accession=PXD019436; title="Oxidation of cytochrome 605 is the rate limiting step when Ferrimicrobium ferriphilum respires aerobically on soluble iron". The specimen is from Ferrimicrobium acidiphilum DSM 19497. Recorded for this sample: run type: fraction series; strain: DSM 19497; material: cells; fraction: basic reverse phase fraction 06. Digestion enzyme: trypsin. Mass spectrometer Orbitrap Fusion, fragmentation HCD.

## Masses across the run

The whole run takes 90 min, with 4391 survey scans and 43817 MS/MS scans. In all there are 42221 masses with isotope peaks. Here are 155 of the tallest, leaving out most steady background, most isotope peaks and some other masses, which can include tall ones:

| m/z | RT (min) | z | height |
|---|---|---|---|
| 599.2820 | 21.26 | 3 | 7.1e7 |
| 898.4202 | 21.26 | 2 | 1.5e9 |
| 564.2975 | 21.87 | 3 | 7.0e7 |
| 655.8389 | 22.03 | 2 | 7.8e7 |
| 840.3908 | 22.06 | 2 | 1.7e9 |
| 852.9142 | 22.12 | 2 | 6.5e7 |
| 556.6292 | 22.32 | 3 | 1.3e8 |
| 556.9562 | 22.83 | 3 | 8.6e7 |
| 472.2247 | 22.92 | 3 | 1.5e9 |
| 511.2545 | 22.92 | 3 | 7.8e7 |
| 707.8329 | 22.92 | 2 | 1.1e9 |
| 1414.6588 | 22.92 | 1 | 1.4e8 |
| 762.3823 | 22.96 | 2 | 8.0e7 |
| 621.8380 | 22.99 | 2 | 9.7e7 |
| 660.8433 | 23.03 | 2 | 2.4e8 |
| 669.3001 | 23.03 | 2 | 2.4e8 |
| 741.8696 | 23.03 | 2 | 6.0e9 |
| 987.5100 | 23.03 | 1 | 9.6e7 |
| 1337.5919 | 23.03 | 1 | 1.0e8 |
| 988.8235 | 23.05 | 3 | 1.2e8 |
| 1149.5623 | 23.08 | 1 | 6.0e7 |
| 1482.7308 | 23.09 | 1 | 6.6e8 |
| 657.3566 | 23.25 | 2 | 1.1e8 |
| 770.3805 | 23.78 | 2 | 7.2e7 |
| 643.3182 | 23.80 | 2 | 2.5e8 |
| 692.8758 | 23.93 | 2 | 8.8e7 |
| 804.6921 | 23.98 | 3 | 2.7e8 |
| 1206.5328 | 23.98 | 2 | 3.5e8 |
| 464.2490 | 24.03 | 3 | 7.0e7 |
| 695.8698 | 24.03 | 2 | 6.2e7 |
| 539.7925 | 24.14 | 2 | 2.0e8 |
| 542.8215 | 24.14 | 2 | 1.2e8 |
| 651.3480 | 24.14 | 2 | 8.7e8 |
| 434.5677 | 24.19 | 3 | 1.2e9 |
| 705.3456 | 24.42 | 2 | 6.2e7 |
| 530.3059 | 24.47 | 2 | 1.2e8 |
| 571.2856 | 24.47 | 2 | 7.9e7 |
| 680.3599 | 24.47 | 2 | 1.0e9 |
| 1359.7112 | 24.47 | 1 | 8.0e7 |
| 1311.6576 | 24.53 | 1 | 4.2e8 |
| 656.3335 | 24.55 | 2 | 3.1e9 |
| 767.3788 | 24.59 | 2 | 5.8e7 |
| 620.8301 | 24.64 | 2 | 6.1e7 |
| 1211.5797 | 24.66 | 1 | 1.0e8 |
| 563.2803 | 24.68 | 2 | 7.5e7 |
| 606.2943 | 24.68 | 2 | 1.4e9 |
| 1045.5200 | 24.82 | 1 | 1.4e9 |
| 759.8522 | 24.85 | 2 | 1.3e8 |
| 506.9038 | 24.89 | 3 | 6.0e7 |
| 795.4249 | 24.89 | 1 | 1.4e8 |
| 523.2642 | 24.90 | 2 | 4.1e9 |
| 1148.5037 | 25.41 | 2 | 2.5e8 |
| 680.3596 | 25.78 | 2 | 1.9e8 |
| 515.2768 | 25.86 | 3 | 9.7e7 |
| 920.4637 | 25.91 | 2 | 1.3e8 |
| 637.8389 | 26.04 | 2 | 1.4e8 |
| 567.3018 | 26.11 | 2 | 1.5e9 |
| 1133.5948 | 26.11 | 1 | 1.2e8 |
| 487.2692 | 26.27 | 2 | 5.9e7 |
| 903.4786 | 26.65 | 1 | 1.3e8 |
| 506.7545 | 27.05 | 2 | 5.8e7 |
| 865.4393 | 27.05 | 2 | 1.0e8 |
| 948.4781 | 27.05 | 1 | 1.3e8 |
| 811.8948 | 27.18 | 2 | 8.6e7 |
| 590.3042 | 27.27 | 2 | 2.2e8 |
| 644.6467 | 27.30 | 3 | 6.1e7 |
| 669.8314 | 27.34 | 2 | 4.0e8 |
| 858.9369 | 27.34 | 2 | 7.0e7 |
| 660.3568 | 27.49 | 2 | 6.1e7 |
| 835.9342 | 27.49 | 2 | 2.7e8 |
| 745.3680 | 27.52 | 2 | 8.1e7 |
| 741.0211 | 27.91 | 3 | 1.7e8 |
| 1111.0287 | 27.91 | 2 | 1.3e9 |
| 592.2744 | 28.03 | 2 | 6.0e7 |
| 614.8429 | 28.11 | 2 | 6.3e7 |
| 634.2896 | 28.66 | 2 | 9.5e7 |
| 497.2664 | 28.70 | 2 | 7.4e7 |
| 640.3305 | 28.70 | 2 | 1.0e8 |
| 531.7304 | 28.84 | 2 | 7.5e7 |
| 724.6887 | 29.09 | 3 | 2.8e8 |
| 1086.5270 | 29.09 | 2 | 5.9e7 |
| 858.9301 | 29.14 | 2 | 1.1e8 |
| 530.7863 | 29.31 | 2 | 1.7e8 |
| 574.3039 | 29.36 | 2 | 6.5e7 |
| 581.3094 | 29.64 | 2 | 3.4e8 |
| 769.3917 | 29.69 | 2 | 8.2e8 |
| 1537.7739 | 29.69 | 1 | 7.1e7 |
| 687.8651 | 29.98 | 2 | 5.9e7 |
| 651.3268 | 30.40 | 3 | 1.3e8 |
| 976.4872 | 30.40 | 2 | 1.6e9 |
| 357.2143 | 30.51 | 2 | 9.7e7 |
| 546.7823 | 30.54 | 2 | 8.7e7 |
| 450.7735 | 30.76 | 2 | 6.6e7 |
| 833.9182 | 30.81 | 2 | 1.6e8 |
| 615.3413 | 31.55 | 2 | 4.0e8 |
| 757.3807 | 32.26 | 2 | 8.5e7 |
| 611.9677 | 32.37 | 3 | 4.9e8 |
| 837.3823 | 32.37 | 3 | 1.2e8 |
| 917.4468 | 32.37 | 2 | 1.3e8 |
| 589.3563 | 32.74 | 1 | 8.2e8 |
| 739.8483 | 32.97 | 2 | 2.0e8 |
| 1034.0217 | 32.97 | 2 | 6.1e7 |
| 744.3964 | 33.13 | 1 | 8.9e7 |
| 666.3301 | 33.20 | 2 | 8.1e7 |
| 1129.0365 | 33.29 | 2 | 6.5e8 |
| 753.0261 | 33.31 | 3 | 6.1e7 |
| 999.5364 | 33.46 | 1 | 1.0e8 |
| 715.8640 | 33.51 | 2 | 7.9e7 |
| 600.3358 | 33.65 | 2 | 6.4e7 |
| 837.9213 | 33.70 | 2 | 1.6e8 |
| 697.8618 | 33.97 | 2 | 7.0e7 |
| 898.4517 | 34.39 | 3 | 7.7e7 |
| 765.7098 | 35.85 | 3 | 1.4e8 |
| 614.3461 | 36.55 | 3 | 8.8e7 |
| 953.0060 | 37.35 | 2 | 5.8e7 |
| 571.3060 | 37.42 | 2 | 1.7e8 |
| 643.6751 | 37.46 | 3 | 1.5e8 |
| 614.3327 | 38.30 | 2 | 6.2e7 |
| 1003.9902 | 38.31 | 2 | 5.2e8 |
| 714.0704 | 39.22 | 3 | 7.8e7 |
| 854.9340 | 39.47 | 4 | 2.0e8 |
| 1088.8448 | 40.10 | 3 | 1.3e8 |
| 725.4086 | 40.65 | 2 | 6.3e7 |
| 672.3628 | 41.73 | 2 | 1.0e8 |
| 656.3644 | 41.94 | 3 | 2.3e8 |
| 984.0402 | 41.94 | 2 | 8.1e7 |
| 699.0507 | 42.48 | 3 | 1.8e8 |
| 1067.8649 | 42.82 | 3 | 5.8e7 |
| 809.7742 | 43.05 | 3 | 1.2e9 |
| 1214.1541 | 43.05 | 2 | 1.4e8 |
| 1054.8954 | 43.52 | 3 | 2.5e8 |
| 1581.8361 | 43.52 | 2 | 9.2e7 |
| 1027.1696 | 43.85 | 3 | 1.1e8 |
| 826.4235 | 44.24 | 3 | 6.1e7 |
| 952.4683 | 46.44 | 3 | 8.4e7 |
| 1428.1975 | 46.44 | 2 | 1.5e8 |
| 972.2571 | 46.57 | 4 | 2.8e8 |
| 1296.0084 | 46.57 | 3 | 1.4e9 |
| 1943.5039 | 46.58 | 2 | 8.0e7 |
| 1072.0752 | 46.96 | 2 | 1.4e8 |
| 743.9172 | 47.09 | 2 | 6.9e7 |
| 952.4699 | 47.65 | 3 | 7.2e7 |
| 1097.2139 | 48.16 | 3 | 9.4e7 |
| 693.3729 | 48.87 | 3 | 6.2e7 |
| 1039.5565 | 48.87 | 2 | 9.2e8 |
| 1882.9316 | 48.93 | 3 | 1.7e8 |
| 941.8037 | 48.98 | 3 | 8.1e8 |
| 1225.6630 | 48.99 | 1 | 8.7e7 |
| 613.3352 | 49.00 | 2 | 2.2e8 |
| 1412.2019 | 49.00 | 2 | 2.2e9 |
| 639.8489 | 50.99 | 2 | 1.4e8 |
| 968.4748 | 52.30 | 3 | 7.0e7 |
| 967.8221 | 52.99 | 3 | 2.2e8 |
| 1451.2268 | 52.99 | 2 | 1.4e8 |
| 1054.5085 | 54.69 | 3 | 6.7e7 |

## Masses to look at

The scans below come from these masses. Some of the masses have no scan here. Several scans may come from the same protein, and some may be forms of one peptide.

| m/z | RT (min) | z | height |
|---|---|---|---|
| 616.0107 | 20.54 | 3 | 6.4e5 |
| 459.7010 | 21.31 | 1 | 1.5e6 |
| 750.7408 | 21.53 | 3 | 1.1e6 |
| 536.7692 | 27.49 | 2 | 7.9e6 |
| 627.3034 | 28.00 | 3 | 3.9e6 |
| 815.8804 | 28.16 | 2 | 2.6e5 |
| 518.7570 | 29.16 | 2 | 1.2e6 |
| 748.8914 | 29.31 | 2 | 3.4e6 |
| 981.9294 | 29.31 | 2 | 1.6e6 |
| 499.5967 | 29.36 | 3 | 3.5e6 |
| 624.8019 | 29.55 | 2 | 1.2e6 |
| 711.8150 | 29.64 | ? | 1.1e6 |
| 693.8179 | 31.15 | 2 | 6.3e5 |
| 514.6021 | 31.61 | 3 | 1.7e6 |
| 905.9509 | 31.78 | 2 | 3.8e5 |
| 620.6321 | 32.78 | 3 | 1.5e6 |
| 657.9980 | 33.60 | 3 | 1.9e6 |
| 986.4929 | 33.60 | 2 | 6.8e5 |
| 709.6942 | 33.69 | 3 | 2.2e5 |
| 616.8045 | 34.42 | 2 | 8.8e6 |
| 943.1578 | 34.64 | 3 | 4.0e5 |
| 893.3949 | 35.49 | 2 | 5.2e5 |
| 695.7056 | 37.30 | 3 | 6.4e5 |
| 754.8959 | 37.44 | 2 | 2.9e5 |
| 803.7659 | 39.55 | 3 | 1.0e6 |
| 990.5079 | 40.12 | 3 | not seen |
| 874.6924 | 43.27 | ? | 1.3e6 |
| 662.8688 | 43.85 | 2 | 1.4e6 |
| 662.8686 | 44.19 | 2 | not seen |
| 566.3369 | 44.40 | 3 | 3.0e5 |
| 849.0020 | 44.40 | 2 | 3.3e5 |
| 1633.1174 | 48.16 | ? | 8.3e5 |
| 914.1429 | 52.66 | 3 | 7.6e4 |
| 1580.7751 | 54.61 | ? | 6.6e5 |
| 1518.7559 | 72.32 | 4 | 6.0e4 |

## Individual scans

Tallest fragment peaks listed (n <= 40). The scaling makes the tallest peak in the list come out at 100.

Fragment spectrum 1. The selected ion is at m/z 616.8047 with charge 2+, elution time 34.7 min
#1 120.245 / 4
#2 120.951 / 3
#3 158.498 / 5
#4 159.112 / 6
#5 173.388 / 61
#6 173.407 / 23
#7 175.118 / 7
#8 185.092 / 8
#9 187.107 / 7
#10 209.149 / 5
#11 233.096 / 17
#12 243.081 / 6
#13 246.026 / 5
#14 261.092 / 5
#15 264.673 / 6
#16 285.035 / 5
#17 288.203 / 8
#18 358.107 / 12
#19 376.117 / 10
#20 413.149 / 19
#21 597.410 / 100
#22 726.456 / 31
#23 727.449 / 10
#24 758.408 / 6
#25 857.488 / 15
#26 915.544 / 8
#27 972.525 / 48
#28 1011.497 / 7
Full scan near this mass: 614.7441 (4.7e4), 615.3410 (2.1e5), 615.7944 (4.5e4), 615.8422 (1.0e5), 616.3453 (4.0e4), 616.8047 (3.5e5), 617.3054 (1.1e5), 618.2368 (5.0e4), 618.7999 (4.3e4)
Assigned peaks:
175.118  y1
233.096  a2
243.081  b2-H2O
261.092  b2
288.203  y2
358.107  b3-H2O
376.117  b3
597.410  y5
726.456  y6
857.488  y7
972.525  y8
Peptide candidates: {"EMDMEPVLIR": "firm"}
Protein: Teichoic acids export ATP-binding protein TagH (tagH, A0A0D8FVE7)

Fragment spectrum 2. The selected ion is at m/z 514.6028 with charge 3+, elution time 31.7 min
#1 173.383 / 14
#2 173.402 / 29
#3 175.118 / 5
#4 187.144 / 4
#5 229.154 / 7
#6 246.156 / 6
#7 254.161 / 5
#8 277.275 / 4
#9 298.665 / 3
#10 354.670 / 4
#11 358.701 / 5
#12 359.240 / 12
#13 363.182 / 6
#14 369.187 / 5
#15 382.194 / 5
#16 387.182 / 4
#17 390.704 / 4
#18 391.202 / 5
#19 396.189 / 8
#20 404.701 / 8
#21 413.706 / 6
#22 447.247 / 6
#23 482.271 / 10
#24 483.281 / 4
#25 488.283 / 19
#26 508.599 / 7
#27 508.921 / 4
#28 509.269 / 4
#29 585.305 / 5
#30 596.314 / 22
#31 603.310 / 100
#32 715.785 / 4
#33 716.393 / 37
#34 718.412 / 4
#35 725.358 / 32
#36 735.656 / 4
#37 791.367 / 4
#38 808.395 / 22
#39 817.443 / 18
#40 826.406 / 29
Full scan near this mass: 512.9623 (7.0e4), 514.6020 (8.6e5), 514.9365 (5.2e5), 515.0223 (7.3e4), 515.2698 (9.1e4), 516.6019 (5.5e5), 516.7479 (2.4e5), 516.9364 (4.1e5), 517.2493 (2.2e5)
Assigned peaks:
175.118  y1
246.156  y2
254.161  b2
354.670  b6-NH3++
358.701  y6++
359.240  y3
363.182  b6++
369.187  b3
404.701  b7-H2O++
413.706  b7++
482.271  b4
488.283  y4
508.599  p-H2O+++
508.921  p-NH3+++
596.314  b5
603.310  y5
716.393  y6
725.358  b6
808.395  b7-H2O
817.443  y7
826.406  b7
Peptide candidates: {"RPDLNETIDELAR": "firm"}
Protein: Putative methyltransferase YrrT (yrrT, A0A0D8FTY1)

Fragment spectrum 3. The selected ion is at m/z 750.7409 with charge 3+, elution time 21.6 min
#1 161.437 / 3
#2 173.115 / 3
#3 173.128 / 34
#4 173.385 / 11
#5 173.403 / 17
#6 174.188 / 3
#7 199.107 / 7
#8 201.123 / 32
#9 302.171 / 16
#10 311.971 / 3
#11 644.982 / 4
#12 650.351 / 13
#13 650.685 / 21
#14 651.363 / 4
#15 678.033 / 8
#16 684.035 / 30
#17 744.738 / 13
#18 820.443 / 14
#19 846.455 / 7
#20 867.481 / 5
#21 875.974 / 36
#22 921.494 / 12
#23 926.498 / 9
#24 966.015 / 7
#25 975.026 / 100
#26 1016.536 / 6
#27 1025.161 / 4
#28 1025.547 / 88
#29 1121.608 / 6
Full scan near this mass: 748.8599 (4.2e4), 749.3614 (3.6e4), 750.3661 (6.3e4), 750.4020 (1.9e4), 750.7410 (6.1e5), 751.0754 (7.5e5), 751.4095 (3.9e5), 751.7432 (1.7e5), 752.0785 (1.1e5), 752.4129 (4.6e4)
Assigned peaks:
173.128  a2
199.107  TP internal
201.123  b2
302.171  b3
650.351  y19+++
650.685  y19+++ 13C
684.035  y20+++
744.738  p-H2O+++
820.443  y8
875.974  y17++
921.494  y9
926.498  y18++
966.015  y19-H2O++
975.026  y19++
1016.536  y20-H2O++
1025.547  y20++
1121.608  y11
Peptide candidates: {"TVTPTPTTTTKTVTPTATTTTK": "good"}
Protein: DUF7507 domain-containing protein (FEAC_09300, A0A0D8FVB6)

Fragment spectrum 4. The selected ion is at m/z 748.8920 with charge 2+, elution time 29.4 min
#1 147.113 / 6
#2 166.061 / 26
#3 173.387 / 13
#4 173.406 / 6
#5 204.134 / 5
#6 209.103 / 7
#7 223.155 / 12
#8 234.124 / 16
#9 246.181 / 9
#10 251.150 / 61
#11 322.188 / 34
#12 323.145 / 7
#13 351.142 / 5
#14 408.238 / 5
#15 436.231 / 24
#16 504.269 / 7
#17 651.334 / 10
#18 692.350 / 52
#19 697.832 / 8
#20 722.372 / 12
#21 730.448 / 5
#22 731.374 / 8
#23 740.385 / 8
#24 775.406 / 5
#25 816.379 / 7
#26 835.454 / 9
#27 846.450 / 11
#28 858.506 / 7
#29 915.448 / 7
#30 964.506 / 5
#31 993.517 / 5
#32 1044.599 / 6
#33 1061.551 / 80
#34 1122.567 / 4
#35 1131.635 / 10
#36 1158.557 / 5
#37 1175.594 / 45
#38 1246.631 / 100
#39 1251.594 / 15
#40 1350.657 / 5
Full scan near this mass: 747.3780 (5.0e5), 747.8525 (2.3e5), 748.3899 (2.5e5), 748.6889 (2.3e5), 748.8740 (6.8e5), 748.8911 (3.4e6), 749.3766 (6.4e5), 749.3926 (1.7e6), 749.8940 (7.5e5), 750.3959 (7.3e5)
Assigned peaks:
147.113  y1
209.103  HA internal
223.155  a2
246.181  y2
251.150  b2
322.188  b3
323.145  HAN internal
408.238  a4
436.231  b4
504.269  y4
651.334  y5
692.350  y12++
722.372  y6
740.385  p-NH3++
775.406  b7
835.454  y7
846.450  b8
964.506  y8
993.517  b9
1061.551  y9
1122.567  b10
1158.557  y10-NH3
1175.594  y10
1246.631  y11
1251.594  b11
1350.657  b12
Peptide candidates: {"IHANPELAFEEVK": "firm"}
Protein: Peptidase M20 domain-containing protein 2 (abgB, A0A0D8FY09)

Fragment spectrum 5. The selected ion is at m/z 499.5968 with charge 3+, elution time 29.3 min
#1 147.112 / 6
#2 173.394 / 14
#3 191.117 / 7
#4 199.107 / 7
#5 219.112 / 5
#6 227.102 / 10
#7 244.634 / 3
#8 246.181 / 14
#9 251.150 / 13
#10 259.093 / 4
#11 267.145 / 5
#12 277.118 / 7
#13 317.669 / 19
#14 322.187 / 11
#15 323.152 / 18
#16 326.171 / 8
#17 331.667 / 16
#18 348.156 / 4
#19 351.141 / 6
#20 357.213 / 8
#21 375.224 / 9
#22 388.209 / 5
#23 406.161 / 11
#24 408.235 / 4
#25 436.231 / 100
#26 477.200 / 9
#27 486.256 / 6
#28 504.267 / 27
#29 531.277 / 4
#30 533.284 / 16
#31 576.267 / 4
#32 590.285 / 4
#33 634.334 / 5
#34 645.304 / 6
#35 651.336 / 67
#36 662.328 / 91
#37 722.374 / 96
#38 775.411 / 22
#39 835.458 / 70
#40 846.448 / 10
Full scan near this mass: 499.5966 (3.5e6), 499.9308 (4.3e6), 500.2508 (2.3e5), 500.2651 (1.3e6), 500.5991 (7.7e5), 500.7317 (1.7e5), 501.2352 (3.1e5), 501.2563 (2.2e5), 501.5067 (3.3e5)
Same neutral mass as scan 4, in a different charge state and at about the same time. Recurring here: that scan's b7, b8, y1, y2, y4, y5, y6 and y7.
Assigned peaks:
147.112  y1
191.117  AF-CO internal
199.107  PE-CO internal
219.112  AF internal
227.102  PE internal
246.181  y2
251.150  b2
259.093  EE internal
267.145  b5++
277.118  FE internal
322.187  b3
323.152  b6-NH3++
326.171  y5++
331.667  b6++
348.156  AFE internal
357.213  y3-H2O
375.224  y3
388.209  b7++
406.161  FEE internal
408.235  a4
436.231  b4
477.200  AFEE internal
486.256  y4-H2O
504.267  y4
531.277  y9++
533.284  b5
634.334  a6
645.304  b6-NH3
651.336  y5
662.328  b6
722.374  y6
775.411  b7
835.458  y7
846.448  b8
Peptide candidates: {"IHANPELAFEEVK": "firm"}
Protein: Peptidase M20 domain-containing protein 2 (abgB, A0A0D8FY09)

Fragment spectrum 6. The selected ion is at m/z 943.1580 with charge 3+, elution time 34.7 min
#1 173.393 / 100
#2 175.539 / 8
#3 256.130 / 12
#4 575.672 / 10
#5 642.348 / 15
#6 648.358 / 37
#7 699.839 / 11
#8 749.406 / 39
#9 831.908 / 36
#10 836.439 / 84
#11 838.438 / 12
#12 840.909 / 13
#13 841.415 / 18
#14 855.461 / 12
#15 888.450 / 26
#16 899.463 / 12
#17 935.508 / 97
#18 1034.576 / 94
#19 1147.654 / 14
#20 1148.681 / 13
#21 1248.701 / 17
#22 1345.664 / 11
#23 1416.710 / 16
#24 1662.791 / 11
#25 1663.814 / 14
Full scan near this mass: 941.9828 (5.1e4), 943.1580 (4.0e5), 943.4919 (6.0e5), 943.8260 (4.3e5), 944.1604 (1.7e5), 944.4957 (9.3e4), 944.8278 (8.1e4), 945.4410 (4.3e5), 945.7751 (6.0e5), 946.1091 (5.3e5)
Assigned peaks:
256.130  b3-H2O
642.348  b7
648.358  y6
749.406  y7
836.439  y8
838.438  b9-NH3
855.461  b9
935.508  y9
1034.576  y10
1147.654  y11
1248.701  y12
1345.664  b14
1416.710  b15
1662.791  b17-H2O
Peptide candidates: {"ATTPTGINVTSNTSAYTIVVSTPTTTTK": "good"}
Protein: DUF7507 domain-containing protein (FEAC_09300, A0A0D8FVB6)

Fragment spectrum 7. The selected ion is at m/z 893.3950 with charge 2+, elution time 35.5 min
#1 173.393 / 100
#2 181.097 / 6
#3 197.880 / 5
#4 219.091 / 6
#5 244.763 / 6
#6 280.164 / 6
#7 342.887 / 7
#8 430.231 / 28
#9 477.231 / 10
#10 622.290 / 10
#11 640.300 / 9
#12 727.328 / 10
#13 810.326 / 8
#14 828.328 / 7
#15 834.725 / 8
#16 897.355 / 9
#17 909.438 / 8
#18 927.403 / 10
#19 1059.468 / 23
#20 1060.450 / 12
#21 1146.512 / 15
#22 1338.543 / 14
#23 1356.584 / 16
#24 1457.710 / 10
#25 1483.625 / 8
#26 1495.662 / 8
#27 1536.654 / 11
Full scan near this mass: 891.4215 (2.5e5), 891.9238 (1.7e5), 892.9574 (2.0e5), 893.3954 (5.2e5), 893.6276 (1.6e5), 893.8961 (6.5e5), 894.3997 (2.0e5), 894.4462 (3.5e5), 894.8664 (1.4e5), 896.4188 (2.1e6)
Assigned peaks:
430.231  y4
477.231  b4
622.290  b5-H2O
640.300  b5
727.328  b6
1059.468  y10
1146.512  y11
1338.543  b12-H2O
1356.584  b12
1536.654  b14-H2O
Peptide candidates: {"FDLTYSPEDNSSPTVN": "good"}
Protein: DUF7507 domain-containing protein (FEAC_09300, A0A0D8FVB6)

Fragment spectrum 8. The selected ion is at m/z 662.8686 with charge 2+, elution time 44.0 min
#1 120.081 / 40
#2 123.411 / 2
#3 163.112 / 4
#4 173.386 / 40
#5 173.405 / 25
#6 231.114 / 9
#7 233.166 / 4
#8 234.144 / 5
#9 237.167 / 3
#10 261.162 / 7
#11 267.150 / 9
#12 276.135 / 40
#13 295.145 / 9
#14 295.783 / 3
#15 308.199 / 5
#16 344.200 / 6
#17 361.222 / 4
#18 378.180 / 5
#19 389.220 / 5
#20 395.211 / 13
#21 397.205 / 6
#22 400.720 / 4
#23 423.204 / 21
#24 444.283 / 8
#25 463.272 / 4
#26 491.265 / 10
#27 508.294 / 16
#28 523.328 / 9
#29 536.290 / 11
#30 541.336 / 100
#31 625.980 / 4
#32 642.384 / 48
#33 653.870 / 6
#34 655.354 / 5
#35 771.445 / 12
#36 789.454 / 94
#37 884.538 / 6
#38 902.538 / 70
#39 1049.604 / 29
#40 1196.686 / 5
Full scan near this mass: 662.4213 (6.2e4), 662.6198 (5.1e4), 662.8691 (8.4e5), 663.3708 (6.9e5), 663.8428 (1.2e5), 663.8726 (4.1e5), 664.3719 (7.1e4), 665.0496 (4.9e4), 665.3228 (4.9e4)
Assigned peaks:
120.081  imm(F)
233.166  FL-CO internal
234.144  y2
261.162  FL internal
267.150  FF-CO internal
276.135  b3
295.145  FF internal
308.199  PPL internal
395.211  a4
423.204  b4
444.283  y4
508.294  a5
523.328  y5-H2O
536.290  b5
541.336  y5
642.384  y6
653.870  p-H2O++
771.445  y7-H2O
789.454  y7
902.538  y8
1049.604  y9
1196.686  y10
Peptide candidates: {"GAFFLFTPPLSK": "firm"}
Protein: DUF4232 domain-containing protein (FEAC_09000, A0A0D8FWI2)

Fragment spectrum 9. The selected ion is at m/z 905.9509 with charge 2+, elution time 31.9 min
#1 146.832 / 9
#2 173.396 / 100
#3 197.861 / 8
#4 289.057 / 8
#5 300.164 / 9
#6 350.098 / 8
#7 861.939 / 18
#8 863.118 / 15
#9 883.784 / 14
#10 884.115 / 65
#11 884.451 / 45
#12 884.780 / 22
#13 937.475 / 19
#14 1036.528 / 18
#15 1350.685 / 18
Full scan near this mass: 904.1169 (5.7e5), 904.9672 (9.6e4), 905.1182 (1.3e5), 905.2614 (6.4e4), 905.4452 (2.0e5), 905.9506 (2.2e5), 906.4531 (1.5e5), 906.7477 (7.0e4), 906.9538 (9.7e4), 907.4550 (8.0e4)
Assigned peaks:
937.475  b9
1036.528  b10
1350.685  b13
Peptide candidates: {"DSGRPLPDVVGQESNGLA": "tentative"}
Protein: Periplasmic binding protein domain-containing protein (FEAC_28220, A0A0D8FQN3), if the peptide is right

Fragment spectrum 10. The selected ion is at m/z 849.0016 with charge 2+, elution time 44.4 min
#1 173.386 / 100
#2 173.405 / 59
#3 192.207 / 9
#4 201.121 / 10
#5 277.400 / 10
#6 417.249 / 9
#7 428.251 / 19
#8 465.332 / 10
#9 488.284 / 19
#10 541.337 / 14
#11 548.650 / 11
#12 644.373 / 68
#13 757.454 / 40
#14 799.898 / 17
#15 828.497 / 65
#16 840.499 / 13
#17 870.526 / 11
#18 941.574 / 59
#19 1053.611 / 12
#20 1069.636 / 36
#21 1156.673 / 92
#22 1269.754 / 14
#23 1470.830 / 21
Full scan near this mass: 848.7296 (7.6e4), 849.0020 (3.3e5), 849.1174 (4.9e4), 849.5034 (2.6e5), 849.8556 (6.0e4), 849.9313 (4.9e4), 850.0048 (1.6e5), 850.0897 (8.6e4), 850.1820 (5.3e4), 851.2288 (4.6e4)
Assigned peaks:
417.249  y3
428.251  b4
488.284  y4
541.337  b5
644.373  y6
757.454  y7
828.497  y8
840.499  p-NH3++
941.574  y9
1069.636  y10
1156.673  y11
1269.754  y12
1470.830  y14
Peptide candidates: {"ILSNLSQLAIGVAELR": "firm"}
Protein: Abortive infection protein-like C-terminal domain-containing protein (FEAC_28650, A0A0D8FT14)

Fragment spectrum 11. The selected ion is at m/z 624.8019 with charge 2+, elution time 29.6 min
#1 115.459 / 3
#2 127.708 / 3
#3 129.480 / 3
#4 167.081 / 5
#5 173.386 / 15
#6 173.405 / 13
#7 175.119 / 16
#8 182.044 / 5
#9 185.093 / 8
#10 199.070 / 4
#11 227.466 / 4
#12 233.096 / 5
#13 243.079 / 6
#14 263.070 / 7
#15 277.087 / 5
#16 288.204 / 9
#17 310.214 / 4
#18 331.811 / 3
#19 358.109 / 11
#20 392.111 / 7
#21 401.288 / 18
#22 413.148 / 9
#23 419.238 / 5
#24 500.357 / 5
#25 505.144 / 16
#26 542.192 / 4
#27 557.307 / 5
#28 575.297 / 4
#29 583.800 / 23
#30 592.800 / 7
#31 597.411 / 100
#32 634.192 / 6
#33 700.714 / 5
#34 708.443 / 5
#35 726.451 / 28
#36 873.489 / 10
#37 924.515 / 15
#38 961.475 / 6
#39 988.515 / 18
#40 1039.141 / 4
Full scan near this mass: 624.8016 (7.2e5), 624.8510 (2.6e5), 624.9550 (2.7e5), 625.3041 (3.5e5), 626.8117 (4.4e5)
Against scan 1, the neutral mass is about 15.99 Da heavier. Recurring here: that scan's y1, y2, y5 and y6. Moved by the same mass: that scan's y7 to 873.489, y8 to 988.515.
Assigned peaks:
175.119  y1
233.096  a2
243.079  b2-H2O
263.070  DM[Oxidation] internal
277.087  M[Oxidation]E internal
288.204  y2
310.214  PVL internal
358.109  b3-H2O
392.111  DM[Oxidation]E internal
401.288  y3
500.357  y4
505.144  b4-H2O
592.800  p-CH4SO++
597.411  y5
634.192  b5-H2O
708.443  y6-H2O
726.451  y6
873.489  y7
924.515  y8-CH4SO
988.515  y8
Peptide candidates: {"EMDM[Oxidation]EPVLIR": "firm"}
Protein: Teichoic acids export ATP-binding protein TagH (tagH, A0A0D8FVE7)

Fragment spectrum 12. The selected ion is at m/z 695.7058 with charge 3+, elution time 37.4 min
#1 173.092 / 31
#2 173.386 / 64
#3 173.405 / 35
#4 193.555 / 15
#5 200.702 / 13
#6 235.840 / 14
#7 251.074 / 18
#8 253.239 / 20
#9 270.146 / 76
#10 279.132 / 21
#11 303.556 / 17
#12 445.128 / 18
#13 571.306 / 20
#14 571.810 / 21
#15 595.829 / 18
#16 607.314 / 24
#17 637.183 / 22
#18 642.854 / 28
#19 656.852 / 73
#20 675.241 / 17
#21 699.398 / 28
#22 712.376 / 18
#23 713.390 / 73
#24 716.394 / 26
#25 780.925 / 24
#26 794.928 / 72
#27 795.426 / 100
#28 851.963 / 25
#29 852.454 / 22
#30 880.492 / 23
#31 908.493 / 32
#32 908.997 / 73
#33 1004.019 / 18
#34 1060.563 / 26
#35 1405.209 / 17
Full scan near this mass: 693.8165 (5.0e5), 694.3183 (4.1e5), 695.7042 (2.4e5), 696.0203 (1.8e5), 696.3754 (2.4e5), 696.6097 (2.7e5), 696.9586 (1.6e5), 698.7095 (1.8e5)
Assigned peaks:
173.092  y2
270.146  y3
607.314  b11++
656.852  b12++
713.390  b13++
794.928  b14++
795.426  b14++ 13C
908.493  b17++
Peptide candidates: {"WLVQALHGHGNVIYLGGPPG": "good"}
Protein: Periplasmic binding protein domain-containing protein (FEAC_28220, A0A0D8FQN3)

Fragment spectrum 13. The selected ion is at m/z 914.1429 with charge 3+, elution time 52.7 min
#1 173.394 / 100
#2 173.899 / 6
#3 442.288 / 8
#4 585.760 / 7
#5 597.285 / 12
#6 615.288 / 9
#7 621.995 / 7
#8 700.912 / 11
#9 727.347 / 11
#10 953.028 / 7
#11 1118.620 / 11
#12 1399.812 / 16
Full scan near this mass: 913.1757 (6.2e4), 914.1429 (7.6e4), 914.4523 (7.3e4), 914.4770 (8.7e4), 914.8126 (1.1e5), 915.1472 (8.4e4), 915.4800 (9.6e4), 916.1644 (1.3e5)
Assigned peaks:
597.285  b5-H2O
615.288  b5
1118.620  y11
1399.812  y14
Peptide candidates: {"NVNTWPVTNWEPALAQTVMSGLLAK": "tentative"}
Protein: Periplasmic binding protein domain-containing protein (FEAC_28220, A0A0D8FQN3), if the peptide is right

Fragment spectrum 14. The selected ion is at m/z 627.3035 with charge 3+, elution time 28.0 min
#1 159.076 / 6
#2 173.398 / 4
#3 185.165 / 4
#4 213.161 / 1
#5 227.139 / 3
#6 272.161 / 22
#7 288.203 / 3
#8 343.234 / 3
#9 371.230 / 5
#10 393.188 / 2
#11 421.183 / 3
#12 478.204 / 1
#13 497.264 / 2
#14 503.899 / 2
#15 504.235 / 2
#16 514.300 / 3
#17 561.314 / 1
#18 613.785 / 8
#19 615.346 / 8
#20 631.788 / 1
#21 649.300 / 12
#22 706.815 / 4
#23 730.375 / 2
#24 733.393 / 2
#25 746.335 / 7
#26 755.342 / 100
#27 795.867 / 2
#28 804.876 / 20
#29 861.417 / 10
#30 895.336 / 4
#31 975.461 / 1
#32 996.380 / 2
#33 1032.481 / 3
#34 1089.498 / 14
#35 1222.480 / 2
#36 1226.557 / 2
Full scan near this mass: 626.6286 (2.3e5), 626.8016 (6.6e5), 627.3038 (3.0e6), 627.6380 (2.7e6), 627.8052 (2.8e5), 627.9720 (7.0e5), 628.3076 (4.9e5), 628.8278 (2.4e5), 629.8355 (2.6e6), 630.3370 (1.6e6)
Assigned peaks:
159.076  b2
185.165  LV-CO internal
213.161  LV internal
272.161  b3
288.203  y2
343.234  a4
371.230  b4
421.183  PDAH internal
478.204  PDAHG internal
514.300  y4
613.785  y11++
615.346  y5
649.300  y12++
706.815  y13++
730.375  y6
746.335  y14-H2O++
755.342  y14++
795.867  y15-H2O++
804.876  y15++
861.417  y7
975.461  y8
1032.481  y9
1089.498  y10
1226.557  y11
Peptide candidates: {"SALVPDAHGGNMDTPELR": "firm"}
Protein: Acetamidase/formamidase family protein (FEAC_17800, A0A0D8FTY4)

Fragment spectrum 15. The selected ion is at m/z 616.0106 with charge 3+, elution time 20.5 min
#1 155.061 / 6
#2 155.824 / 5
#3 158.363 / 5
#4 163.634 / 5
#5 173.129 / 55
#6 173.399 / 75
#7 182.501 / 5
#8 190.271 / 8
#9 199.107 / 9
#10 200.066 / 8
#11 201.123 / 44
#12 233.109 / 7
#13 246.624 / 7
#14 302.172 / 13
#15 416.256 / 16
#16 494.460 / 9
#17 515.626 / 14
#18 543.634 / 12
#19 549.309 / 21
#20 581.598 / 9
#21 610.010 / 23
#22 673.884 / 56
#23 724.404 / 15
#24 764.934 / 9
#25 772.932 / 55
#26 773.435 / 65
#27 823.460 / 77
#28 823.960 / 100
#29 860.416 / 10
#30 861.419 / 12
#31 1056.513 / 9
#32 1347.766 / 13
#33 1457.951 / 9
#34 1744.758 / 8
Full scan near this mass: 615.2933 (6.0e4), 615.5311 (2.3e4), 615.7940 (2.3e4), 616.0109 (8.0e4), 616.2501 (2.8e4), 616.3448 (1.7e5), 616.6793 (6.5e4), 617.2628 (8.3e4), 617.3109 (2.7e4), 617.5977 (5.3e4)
Assigned peaks:
173.129  a2
199.107  TP internal
201.123  b2
302.172  b3
416.256  y4
515.626  y15+++
549.309  y16+++
610.010  p-H2O+++
673.884  y13++
724.404  y14++
772.932  y15++
773.435  y15++ 13C
823.460  y16++
823.960  y16++ 13C
Peptide candidates: {"TVTPTPTTTTKTVTPTAK": "good"}
Protein: DUF7507 domain-containing protein (FEAC_09300, A0A0D8FVB6)

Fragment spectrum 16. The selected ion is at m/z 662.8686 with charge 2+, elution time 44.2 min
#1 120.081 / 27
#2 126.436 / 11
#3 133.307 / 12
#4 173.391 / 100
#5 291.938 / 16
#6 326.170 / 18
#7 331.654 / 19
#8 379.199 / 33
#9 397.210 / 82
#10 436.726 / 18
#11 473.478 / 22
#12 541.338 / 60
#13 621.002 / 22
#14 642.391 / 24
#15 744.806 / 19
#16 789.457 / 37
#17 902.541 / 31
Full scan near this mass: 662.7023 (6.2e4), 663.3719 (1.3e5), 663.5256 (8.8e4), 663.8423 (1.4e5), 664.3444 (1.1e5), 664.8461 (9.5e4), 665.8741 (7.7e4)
The same precursor as scan 8 and at about the same time. Recurring here: scan 8's y5, y6, y7 and y8.
Assigned peaks:
120.081  imm(F)
541.338  y5
642.391  y6
789.457  y7
902.541  y8
Peptide candidates: {"GAFFLFTPPLSK": "good"}
Protein: DUF4232 domain-containing protein (FEAC_09000, A0A0D8FWI2)

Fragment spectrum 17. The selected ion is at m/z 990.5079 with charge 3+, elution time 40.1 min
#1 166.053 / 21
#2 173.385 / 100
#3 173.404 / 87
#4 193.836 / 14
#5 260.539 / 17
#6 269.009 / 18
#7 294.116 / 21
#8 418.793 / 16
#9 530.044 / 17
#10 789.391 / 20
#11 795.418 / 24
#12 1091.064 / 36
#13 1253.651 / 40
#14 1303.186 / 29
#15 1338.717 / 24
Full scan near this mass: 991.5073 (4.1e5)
Assigned peaks:
166.053  y1
294.116  y2
789.391  y7
1091.064  b21++
1253.651  b24++
1303.186  b25++
1338.717  b26++
Peptide candidates: {"WLVQALHGHGNVIYLGGPPGNPIDVAQM[Oxidation]": "tentative"}
Protein: Periplasmic binding protein domain-containing protein (FEAC_28220, A0A0D8FQN3), if the peptide is right

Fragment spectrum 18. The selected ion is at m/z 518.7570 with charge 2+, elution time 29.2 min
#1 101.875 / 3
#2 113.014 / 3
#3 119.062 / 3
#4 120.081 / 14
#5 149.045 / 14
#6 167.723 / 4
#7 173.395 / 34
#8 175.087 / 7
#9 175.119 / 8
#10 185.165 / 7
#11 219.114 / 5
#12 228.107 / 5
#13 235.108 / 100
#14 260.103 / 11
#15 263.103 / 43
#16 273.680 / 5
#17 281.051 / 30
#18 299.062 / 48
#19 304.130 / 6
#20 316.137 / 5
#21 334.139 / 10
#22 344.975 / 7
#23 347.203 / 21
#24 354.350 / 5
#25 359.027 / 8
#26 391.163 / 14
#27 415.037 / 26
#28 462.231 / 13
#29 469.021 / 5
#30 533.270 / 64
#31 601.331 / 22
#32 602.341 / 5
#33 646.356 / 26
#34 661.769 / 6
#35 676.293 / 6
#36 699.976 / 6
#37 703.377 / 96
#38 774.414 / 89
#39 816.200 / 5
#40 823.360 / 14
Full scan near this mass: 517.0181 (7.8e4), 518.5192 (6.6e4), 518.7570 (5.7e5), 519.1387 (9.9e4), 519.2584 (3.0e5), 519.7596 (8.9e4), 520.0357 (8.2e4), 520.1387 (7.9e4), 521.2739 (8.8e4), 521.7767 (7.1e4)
Assigned peaks:
120.081  imm(F)
175.119  y1
219.114  FA internal
235.108  a2
263.103  b2
334.139  b3
347.203  y3
391.163  b4
462.231  y4
533.270  y5
646.356  y6
703.377  y7
774.414  y8
Peptide candidates: {"DFAGLADTAR": "firm"}
Protein: o-succinylbenzoate synthase (menC, A0A0D8FWR5)

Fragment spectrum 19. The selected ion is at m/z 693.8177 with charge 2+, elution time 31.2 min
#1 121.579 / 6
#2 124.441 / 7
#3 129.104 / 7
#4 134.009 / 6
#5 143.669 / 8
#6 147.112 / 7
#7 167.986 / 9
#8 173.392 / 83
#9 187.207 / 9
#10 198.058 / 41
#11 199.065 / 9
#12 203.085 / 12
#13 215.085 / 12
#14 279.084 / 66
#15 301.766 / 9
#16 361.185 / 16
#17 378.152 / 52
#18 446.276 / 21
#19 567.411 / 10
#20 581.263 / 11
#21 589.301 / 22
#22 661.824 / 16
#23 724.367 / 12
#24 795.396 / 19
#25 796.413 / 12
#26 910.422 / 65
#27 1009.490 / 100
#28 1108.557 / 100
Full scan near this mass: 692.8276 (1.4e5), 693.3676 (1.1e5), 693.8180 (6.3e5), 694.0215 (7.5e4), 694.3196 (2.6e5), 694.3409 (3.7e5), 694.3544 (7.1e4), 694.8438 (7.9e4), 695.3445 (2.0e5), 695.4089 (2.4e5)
Assigned peaks:
129.104  y1-H2O
147.112  y1
215.085  b2-CH4SO
279.084  b2
378.152  b3
661.824  p-CH4SO++
795.396  y7
910.422  y8
1009.490  y9
1108.557  y10
Peptide candidates: {"MM[Oxidation]VVDADFSVQ[Deamidated]K": "tentative", "M[Oxidation]MVVDADFSVQ[Deamidated]K": "speculative"}
The fragments leave the site open.
Protein: Periplasmic binding protein domain-containing protein (FEAC_28220, A0A0D8FQN3)

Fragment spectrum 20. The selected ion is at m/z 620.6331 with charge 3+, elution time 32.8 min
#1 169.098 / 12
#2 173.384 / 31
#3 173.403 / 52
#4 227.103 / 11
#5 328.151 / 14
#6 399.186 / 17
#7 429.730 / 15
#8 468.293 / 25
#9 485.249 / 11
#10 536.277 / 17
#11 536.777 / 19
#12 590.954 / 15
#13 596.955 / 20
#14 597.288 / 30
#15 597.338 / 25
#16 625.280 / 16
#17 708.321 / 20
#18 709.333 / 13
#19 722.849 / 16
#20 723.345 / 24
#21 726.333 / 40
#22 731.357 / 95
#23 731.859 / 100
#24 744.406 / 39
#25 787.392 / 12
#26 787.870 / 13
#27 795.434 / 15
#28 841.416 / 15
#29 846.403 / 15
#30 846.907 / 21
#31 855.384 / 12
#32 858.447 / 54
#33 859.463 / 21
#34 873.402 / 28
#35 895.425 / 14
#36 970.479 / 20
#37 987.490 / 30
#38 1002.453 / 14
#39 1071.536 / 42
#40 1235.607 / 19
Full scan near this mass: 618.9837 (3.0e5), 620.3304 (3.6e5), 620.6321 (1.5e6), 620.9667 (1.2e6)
Assigned peaks:
169.098  b2
227.103  EP internal
328.151  PTE internal
399.186  b4
429.730  y7++
468.293  y4
485.249  y8-H2O++
596.955  y15+++
597.288  a6
597.338  y5
625.280  b6
708.321  b7-H2O
722.849  y12-NH3++
723.345  y12-NH3++ 13C
726.333  b7
731.357  y12++
731.859  y12++ 13C
744.406  y6
841.416  y7-NH3
846.403  y14++
846.907  y14++ 13C
855.384  b8-H2O
858.447  y7
873.402  b8
987.490  y8
1002.453  b9
1235.607  y10
Peptide candidates: {"APTEPQ[Deamidated]TFENFEAHLK": "good"}
Protein: Dimethyl sulfoxide reductase DmsA (dmsA, A0A0D8FXE4)

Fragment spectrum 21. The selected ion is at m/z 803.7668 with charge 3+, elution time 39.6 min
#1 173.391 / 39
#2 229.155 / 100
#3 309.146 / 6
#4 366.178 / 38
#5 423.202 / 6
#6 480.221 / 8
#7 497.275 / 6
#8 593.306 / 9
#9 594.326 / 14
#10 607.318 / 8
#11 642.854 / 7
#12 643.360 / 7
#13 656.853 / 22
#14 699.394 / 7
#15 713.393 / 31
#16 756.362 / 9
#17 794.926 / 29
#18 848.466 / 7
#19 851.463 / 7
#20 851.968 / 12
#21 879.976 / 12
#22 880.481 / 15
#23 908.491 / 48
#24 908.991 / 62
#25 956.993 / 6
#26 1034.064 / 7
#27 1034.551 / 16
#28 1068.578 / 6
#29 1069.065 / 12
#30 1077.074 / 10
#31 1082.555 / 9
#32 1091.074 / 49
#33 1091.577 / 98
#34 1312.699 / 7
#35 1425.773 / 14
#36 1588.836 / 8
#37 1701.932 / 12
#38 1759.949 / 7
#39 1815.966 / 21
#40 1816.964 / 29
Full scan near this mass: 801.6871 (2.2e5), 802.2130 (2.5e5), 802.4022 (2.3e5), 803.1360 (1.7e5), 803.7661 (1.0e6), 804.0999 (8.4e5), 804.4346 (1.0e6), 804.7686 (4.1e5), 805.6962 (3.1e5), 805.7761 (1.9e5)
Against scan 12, this peptide measures about 324.18 Da heavier. The peaks in common include that scan's b11++, b12++, b13++, b14++ and b17++. Shifted by that mass: that scan's y2 to 497.275 (y5 here), y3 to 594.326 (y6 here).
Assigned peaks:
229.155  y2
366.178  PPGN internal
497.275  y5
594.326  y6
607.318  b11++
656.853  b12++
713.393  b13++
794.926  b14++
848.466  b7
851.463  b15++
851.968  b15++ 13C
879.976  b16++
880.481  b16++ 13C
908.491  b17++
908.991  b17++ 13C
1034.064  b20++
1082.555  b10-NH3
1091.074  b21++
1091.577  b21++ 13C
1312.699  b12
1425.773  b13
1588.836  b14
1701.932  b15
1815.966  b17
1816.964  b17 13C
Peptide candidates: {"WLVQALHGHGNVIYLGGPPGNPI": "firm"}
Protein: Periplasmic binding protein domain-containing protein (FEAC_28220, A0A0D8FQN3)

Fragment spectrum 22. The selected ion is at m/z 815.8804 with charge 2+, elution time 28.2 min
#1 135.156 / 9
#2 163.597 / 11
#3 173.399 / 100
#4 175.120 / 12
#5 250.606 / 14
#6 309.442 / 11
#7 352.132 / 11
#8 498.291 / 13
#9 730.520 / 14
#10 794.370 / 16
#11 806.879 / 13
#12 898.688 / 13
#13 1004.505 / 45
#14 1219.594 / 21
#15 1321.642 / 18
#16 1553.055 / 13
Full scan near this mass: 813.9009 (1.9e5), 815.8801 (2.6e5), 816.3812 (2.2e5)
Assigned peaks:
175.120  y1
794.370  y6
806.879  p-H2O++
1004.505  y8
1219.594  y10
Peptide candidates: {"[Acetyl]-MHTSQPLPTEYER": "good"}
Protein: Shikimate kinase (aroK1, A0A0D8FYF2)

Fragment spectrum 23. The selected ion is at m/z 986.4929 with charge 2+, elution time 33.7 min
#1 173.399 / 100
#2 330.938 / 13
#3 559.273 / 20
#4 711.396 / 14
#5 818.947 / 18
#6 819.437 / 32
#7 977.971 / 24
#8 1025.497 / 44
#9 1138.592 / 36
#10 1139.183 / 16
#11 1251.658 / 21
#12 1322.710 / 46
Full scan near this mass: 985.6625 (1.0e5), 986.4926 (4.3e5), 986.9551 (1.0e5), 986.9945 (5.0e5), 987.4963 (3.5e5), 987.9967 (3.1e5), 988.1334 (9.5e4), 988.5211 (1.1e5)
Assigned peaks:
711.396  y13++
818.947  y16++
977.971  p-NH3++
1025.497  y9
1138.592  y10
1251.658  y11
1322.710  y12
Peptide candidates: {"GYDSAGVAIIHDGELEVAR": "good"}
Protein: Glutamine--fructose-6-phosphate aminotransferase [isomerizing] (glmS, A0A0D8FXR3)

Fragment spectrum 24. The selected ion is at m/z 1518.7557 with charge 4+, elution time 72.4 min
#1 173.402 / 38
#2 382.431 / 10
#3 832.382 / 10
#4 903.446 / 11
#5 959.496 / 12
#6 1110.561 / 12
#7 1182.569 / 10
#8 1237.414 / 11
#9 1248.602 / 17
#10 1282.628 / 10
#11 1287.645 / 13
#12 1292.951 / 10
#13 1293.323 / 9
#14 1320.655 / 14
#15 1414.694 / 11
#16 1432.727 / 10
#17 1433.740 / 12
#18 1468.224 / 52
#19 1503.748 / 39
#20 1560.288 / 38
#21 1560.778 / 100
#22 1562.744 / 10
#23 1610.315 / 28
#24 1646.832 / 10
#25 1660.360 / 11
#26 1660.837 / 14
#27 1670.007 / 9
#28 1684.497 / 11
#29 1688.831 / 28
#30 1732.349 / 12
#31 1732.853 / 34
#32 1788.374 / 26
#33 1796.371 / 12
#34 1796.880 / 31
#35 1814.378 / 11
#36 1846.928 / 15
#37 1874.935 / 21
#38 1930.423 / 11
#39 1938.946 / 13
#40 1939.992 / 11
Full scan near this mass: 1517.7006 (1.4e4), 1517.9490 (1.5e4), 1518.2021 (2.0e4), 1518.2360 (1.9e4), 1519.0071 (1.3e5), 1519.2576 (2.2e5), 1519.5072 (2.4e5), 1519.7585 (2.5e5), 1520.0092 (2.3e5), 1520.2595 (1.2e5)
Assigned peaks: none made
Peptide candidates: unknown

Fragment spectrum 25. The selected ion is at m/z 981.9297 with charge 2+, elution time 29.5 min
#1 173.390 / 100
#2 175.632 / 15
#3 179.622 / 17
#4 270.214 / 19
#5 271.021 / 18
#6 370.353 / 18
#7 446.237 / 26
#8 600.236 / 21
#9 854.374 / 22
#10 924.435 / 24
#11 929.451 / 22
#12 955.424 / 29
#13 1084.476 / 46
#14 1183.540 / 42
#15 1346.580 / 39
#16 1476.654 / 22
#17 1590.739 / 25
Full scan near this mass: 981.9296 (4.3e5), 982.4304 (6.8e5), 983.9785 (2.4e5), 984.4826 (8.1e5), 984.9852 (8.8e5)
Assigned peaks:
446.237  y4
600.236  b6-NH3
854.374  y7
955.424  y8
1084.476  y9
1183.540  y10
1346.580  y11
Peptide candidates: {"TGSQNEYVETFTC[Carbamidomethyl]PSSR": "good"}
Protein: DUF4232 domain-containing protein (FEAC_09000, A0A0D8FWI2)

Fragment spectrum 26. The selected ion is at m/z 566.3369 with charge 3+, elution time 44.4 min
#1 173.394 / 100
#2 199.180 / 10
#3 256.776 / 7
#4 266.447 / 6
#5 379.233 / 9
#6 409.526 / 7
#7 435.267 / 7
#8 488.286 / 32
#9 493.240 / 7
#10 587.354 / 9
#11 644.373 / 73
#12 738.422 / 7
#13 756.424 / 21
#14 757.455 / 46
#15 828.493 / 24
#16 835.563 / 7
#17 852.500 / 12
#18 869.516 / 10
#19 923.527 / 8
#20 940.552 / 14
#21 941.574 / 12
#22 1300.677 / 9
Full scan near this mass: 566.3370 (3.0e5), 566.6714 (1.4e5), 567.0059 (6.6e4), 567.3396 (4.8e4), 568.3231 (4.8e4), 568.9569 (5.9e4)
The same neutral mass as scan 10, in a different charge state and at about the same time. Recurring here: that scan's y4, y6, y7, y8 and y9.
Assigned peaks:
199.180  a2
379.233  y7++
488.286  y4
587.354  y5
644.373  y6
738.422  b7-H2O
756.424  b7
757.455  y7
828.493  y8
852.500  b8-NH3
869.516  b8
923.527  b9-NH3
940.552  b9
941.574  y9
Peptide candidates: {"ILSNLSQLAIGVAELR": "good"}
Protein: Abortive infection protein-like C-terminal domain-containing protein (FEAC_28650, A0A0D8FT14)

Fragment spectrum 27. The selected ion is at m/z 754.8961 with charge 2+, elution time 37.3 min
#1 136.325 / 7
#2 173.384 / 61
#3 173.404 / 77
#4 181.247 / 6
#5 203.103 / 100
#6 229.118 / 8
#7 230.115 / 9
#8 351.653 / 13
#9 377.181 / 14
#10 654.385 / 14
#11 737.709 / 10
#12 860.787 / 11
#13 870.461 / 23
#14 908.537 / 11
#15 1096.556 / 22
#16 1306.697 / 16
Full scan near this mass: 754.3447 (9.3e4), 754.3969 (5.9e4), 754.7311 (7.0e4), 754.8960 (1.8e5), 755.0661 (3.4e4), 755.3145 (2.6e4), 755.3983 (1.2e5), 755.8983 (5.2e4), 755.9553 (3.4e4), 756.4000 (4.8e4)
Assigned peaks:
203.103  y2
229.118  LD internal
654.385  b7
870.461  b9
1096.556  b11
1306.697  b13
Peptide candidates: {"IAAALDVTDPEPLPS": "good"}
Protein: Hydroxypyruvate reductase (FEAC_28300, A0A0D8FQ46)

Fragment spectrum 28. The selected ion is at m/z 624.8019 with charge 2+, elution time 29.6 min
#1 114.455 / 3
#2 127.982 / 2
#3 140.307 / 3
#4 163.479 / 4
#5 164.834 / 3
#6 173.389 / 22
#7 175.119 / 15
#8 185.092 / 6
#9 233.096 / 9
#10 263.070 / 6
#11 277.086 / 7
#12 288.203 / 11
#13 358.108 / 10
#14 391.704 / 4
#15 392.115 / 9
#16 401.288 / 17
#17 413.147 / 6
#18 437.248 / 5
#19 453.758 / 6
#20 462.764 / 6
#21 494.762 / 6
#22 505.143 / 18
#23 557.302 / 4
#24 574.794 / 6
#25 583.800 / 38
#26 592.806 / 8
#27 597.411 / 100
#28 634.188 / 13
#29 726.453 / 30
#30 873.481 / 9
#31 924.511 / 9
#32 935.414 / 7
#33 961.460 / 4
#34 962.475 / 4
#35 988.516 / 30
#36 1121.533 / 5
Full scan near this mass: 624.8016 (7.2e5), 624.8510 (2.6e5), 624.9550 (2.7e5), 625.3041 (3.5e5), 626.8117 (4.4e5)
Same precursor as scan 11 and at about the same time. The peaks in common include that scan's y1, y2, y3, y5, y6, y7 and y8.
Assigned peaks:
175.119  y1
233.096  a2
263.070  DM[Oxidation] internal
277.086  M[Oxidation]E internal
288.203  y2
358.108  b3-H2O
392.115  DM[Oxidation]E internal
401.288  y3
437.248  y7++
462.764  y8-CH4SO++
494.762  y8++
505.143  b4-H2O
592.806  p-CH4SO++
597.411  y5
634.188  b5-H2O
726.453  y6
873.481  y7
924.511  y8-CH4SO
988.516  y8
Peptide candidates: {"EMDM[Oxidation]EPVLIR": "firm"}
Protein: Teichoic acids export ATP-binding protein TagH (tagH, A0A0D8FVE7)

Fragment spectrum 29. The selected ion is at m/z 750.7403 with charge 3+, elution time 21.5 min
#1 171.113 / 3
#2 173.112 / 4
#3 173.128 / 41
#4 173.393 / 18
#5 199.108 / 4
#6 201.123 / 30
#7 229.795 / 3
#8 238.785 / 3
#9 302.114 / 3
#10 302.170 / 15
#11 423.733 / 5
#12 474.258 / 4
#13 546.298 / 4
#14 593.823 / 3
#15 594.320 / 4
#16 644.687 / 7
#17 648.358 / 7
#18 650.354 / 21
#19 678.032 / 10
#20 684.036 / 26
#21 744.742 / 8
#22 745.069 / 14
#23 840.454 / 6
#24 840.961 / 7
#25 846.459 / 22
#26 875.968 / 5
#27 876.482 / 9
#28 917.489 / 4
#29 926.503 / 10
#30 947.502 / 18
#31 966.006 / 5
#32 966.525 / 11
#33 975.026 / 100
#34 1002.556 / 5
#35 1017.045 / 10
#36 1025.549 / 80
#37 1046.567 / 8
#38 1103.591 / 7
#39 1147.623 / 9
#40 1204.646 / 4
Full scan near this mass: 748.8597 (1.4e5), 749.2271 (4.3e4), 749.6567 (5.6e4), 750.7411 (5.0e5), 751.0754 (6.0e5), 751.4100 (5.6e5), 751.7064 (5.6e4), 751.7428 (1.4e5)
Assigned peaks:
171.113  TP-CO internal
173.128  a2
199.108  TP internal
201.123  b2
302.170  b3
423.733  y8++
474.258  y9++
593.823  b12-H2O++
594.320  b12-NH3++
648.358  y6
650.354  y19+++
684.036  y20+++
744.742  p-H2O+++
745.069  p-NH3+++
840.454  y16++
840.961  y16++ 13C
846.459  y8
875.968  y17++
917.489  y18-H2O++
926.503  y18++
947.502  y9
966.006  y19-H2O++
966.525  y19-NH3++
975.026  y19++
1017.045  y20-NH3++
1025.549  y20++
1046.567  y10
1103.591  b11
1147.623  y11
1204.646  b12
Peptide candidates: {"TVTPTATTTTKTVTPTPTTTTK": "good"}
Protein: DUF7507 domain-containing protein (FEAC_09300, A0A0D8FVB6)

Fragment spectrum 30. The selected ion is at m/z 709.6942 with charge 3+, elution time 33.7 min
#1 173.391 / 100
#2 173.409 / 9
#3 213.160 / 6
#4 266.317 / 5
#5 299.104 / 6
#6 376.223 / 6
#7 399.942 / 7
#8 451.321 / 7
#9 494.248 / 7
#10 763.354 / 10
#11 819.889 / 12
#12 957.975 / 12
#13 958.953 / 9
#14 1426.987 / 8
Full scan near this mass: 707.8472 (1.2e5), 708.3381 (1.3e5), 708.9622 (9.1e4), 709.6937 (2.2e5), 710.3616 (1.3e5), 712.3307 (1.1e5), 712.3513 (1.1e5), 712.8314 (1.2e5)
Assigned peaks:
213.160  b2
376.223  b3
763.354  y13++
819.889  y14++
957.975  y16++
Peptide candidates: {"VIYLISSHLETGHYFNPH": "tentative"}
Protein: Dimethyl sulfoxide reductase DmsA (dmsA, A0A0D8FXE4), if the peptide is right

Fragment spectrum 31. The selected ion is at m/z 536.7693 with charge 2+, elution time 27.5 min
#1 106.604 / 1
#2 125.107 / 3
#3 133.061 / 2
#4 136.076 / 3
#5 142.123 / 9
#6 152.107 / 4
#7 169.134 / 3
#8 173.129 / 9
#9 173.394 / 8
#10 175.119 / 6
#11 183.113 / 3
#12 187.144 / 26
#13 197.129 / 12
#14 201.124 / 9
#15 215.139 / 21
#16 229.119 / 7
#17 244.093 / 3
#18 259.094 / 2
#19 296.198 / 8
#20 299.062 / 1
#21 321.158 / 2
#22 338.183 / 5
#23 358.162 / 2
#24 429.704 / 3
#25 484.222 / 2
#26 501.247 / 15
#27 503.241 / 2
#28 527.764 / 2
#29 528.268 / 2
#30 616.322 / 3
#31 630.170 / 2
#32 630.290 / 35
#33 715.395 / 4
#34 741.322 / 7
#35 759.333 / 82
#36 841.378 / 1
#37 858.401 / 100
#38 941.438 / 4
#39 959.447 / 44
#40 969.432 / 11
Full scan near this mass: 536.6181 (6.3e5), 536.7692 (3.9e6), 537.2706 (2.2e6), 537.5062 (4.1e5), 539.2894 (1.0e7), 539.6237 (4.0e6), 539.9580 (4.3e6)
Assigned peaks:
136.076  imm(Y)
173.129  TV-CO internal
175.119  y1
183.113  TV-H2O internal
187.144  a2
197.129  b2-H2O
201.124  TV internal
215.139  b2
229.119  VE internal
259.094  EE internal
296.198  b3-H2O
321.158  y2-NH3
338.183  y2
358.162  VEE internal
429.704  y6++
484.222  y3-NH3
501.247  y3
527.764  p-H2O++
528.268  p-H2O++ 13C
630.290  y4
741.322  y5-H2O
759.333  y5
841.378  y6-NH3
858.401  y6
941.438  y7-H2O
959.447  y7
Peptide candidates: {"LTVEEYYR": "firm"}
Protein: Dimethyl sulfoxide reductase DmsA (dmsA, A0A0D8FXE4)
Probably co-isolated: DGAIVLAC[Carbamidomethyl]PR [z=2] - b3 244.093, y4 503.241, y5 616.322, y6 715.395

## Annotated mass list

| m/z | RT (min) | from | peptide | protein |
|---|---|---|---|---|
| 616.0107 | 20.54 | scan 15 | TVTPTPTTTTKTVTPTAK | DUF7507 domain-containing protein (A0A0D8FVB6) |
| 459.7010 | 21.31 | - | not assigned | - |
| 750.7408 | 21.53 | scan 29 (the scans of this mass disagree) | TVTPTATTTTKTVTPTPTTTTK | DUF7507 domain-containing protein (A0A0D8FVB6) |
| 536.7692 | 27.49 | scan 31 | LTVEEYYR | dmsA |
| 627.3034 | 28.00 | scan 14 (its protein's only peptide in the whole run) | SALVPDAHGGNMDTPELR | Acetamidase/formamidase family protein (A0A0D8FTY4) (rests on one peptide) |
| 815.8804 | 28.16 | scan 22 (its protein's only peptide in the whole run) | [Acetyl]-MHTSQPLPTEYER | aroK1 (rests on one peptide) |
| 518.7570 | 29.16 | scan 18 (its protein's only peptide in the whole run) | DFAGLADTAR | menC (rests on one peptide) |
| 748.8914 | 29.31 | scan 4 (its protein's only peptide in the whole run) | IHANPELAFEEVK | abgB (rests on one peptide) |
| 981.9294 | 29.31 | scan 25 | TGSQNEYVETFTC[Carbamidomethyl]PSSR | DUF4232 domain-containing protein (A0A0D8FWI2) |
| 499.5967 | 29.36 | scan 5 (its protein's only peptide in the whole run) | IHANPELAFEEVK | abgB (rests on one peptide) |
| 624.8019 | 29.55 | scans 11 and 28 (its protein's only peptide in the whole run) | EMDM[Oxidation]EPVLIR | tagH (rests on one peptide) |
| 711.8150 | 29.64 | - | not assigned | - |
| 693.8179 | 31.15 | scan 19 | MM[Oxidation]VVDADFSVQ[Deamidated]K (site uncertain) | Periplasmic binding protein domain-containing protein (A0A0D8FQN3) |
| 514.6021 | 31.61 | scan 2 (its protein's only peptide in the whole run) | RPDLNETIDELAR | yrrT (rests on one peptide) |
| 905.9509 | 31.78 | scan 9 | DSGRPLPDVVGQESNGLA (uncertain) | Periplasmic binding protein domain-containing protein (A0A0D8FQN3), if the peptide is right |
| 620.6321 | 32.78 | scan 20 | APTEPQ[Deamidated]TFENFEAHLK | dmsA |
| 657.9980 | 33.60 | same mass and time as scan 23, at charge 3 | GYDSAGVAIIHDGELEVAR | glmS |
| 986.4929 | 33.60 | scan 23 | GYDSAGVAIIHDGELEVAR | glmS |
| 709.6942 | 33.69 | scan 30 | VIYLISSHLETGHYFNPH (uncertain) | dmsA, if the peptide is right |
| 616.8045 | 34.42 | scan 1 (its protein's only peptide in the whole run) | EMDMEPVLIR | tagH (rests on one peptide) |
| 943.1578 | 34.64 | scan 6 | ATTPTGINVTSNTSAYTIVVSTPTTTTK | DUF7507 domain-containing protein (A0A0D8FVB6) |
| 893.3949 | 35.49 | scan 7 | FDLTYSPEDNSSPTVN | DUF7507 domain-containing protein (A0A0D8FVB6) |
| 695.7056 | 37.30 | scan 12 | WLVQALHGHGNVIYLGGPPG | Periplasmic binding protein domain-containing protein (A0A0D8FQN3) |
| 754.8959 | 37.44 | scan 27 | IAAALDVTDPEPLPS | Hydroxypyruvate reductase (A0A0D8FQ46) |
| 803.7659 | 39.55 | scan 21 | WLVQALHGHGNVIYLGGPPGNPI | Periplasmic binding protein domain-containing protein (A0A0D8FQN3) |
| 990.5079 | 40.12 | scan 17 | WLVQALHGHGNVIYLGGPPGNPIDVAQM[Oxidation] (uncertain) | Periplasmic binding protein domain-containing protein (A0A0D8FQN3), if the peptide is right |
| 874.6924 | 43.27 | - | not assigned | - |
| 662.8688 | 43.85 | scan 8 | GAFFLFTPPLSK | DUF4232 domain-containing protein (A0A0D8FWI2) |
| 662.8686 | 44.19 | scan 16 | GAFFLFTPPLSK | DUF4232 domain-containing protein (A0A0D8FWI2) |
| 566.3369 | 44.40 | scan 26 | ILSNLSQLAIGVAELR | Abortive infection protein-like C-terminal domain-containing protein (A0A0D8FT14) |
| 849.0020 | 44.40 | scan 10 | ILSNLSQLAIGVAELR | Abortive infection protein-like C-terminal domain-containing protein (A0A0D8FT14) |
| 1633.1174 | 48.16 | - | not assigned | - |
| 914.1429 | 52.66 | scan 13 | NVNTWPVTNWEPALAQTVMSGLLAK (uncertain) | Periplasmic binding protein domain-containing protein (A0A0D8FQN3), if the peptide is right |
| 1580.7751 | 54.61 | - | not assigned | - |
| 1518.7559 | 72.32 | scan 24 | not assigned | - |

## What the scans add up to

- Scans 3, 6, 7, 15 and 29: 5 peptides of DUF7507 domain-containing protein (FEAC_09300, A0A0D8FVB6). These scans cover residues 93-108, 400-427, 439-471 and 483-500 of its 571 residues.
- Scans 8, 16 and 25: 2 peptides of DUF4232 domain-containing protein (FEAC_09000, A0A0D8FWI2). These scans cover residues 98-114 and 250-261 of its 361 residues.
- Scans 12, 19 and 21: 3 peptides of Periplasmic binding protein domain-containing protein (FEAC_28220, A0A0D8FQN3). These scans cover residues 104-115 and 189-211 of its 398 residues. Scans 9, 13 and 17 may belong here too.
- Scans 20 and 31: 2 peptides of Dimethyl sulfoxide reductase DmsA (dmsA, A0A0D8FXE4). These scans cover residues 315-330 and 595-602 of its 967 residues. Scan 30 may belong here too.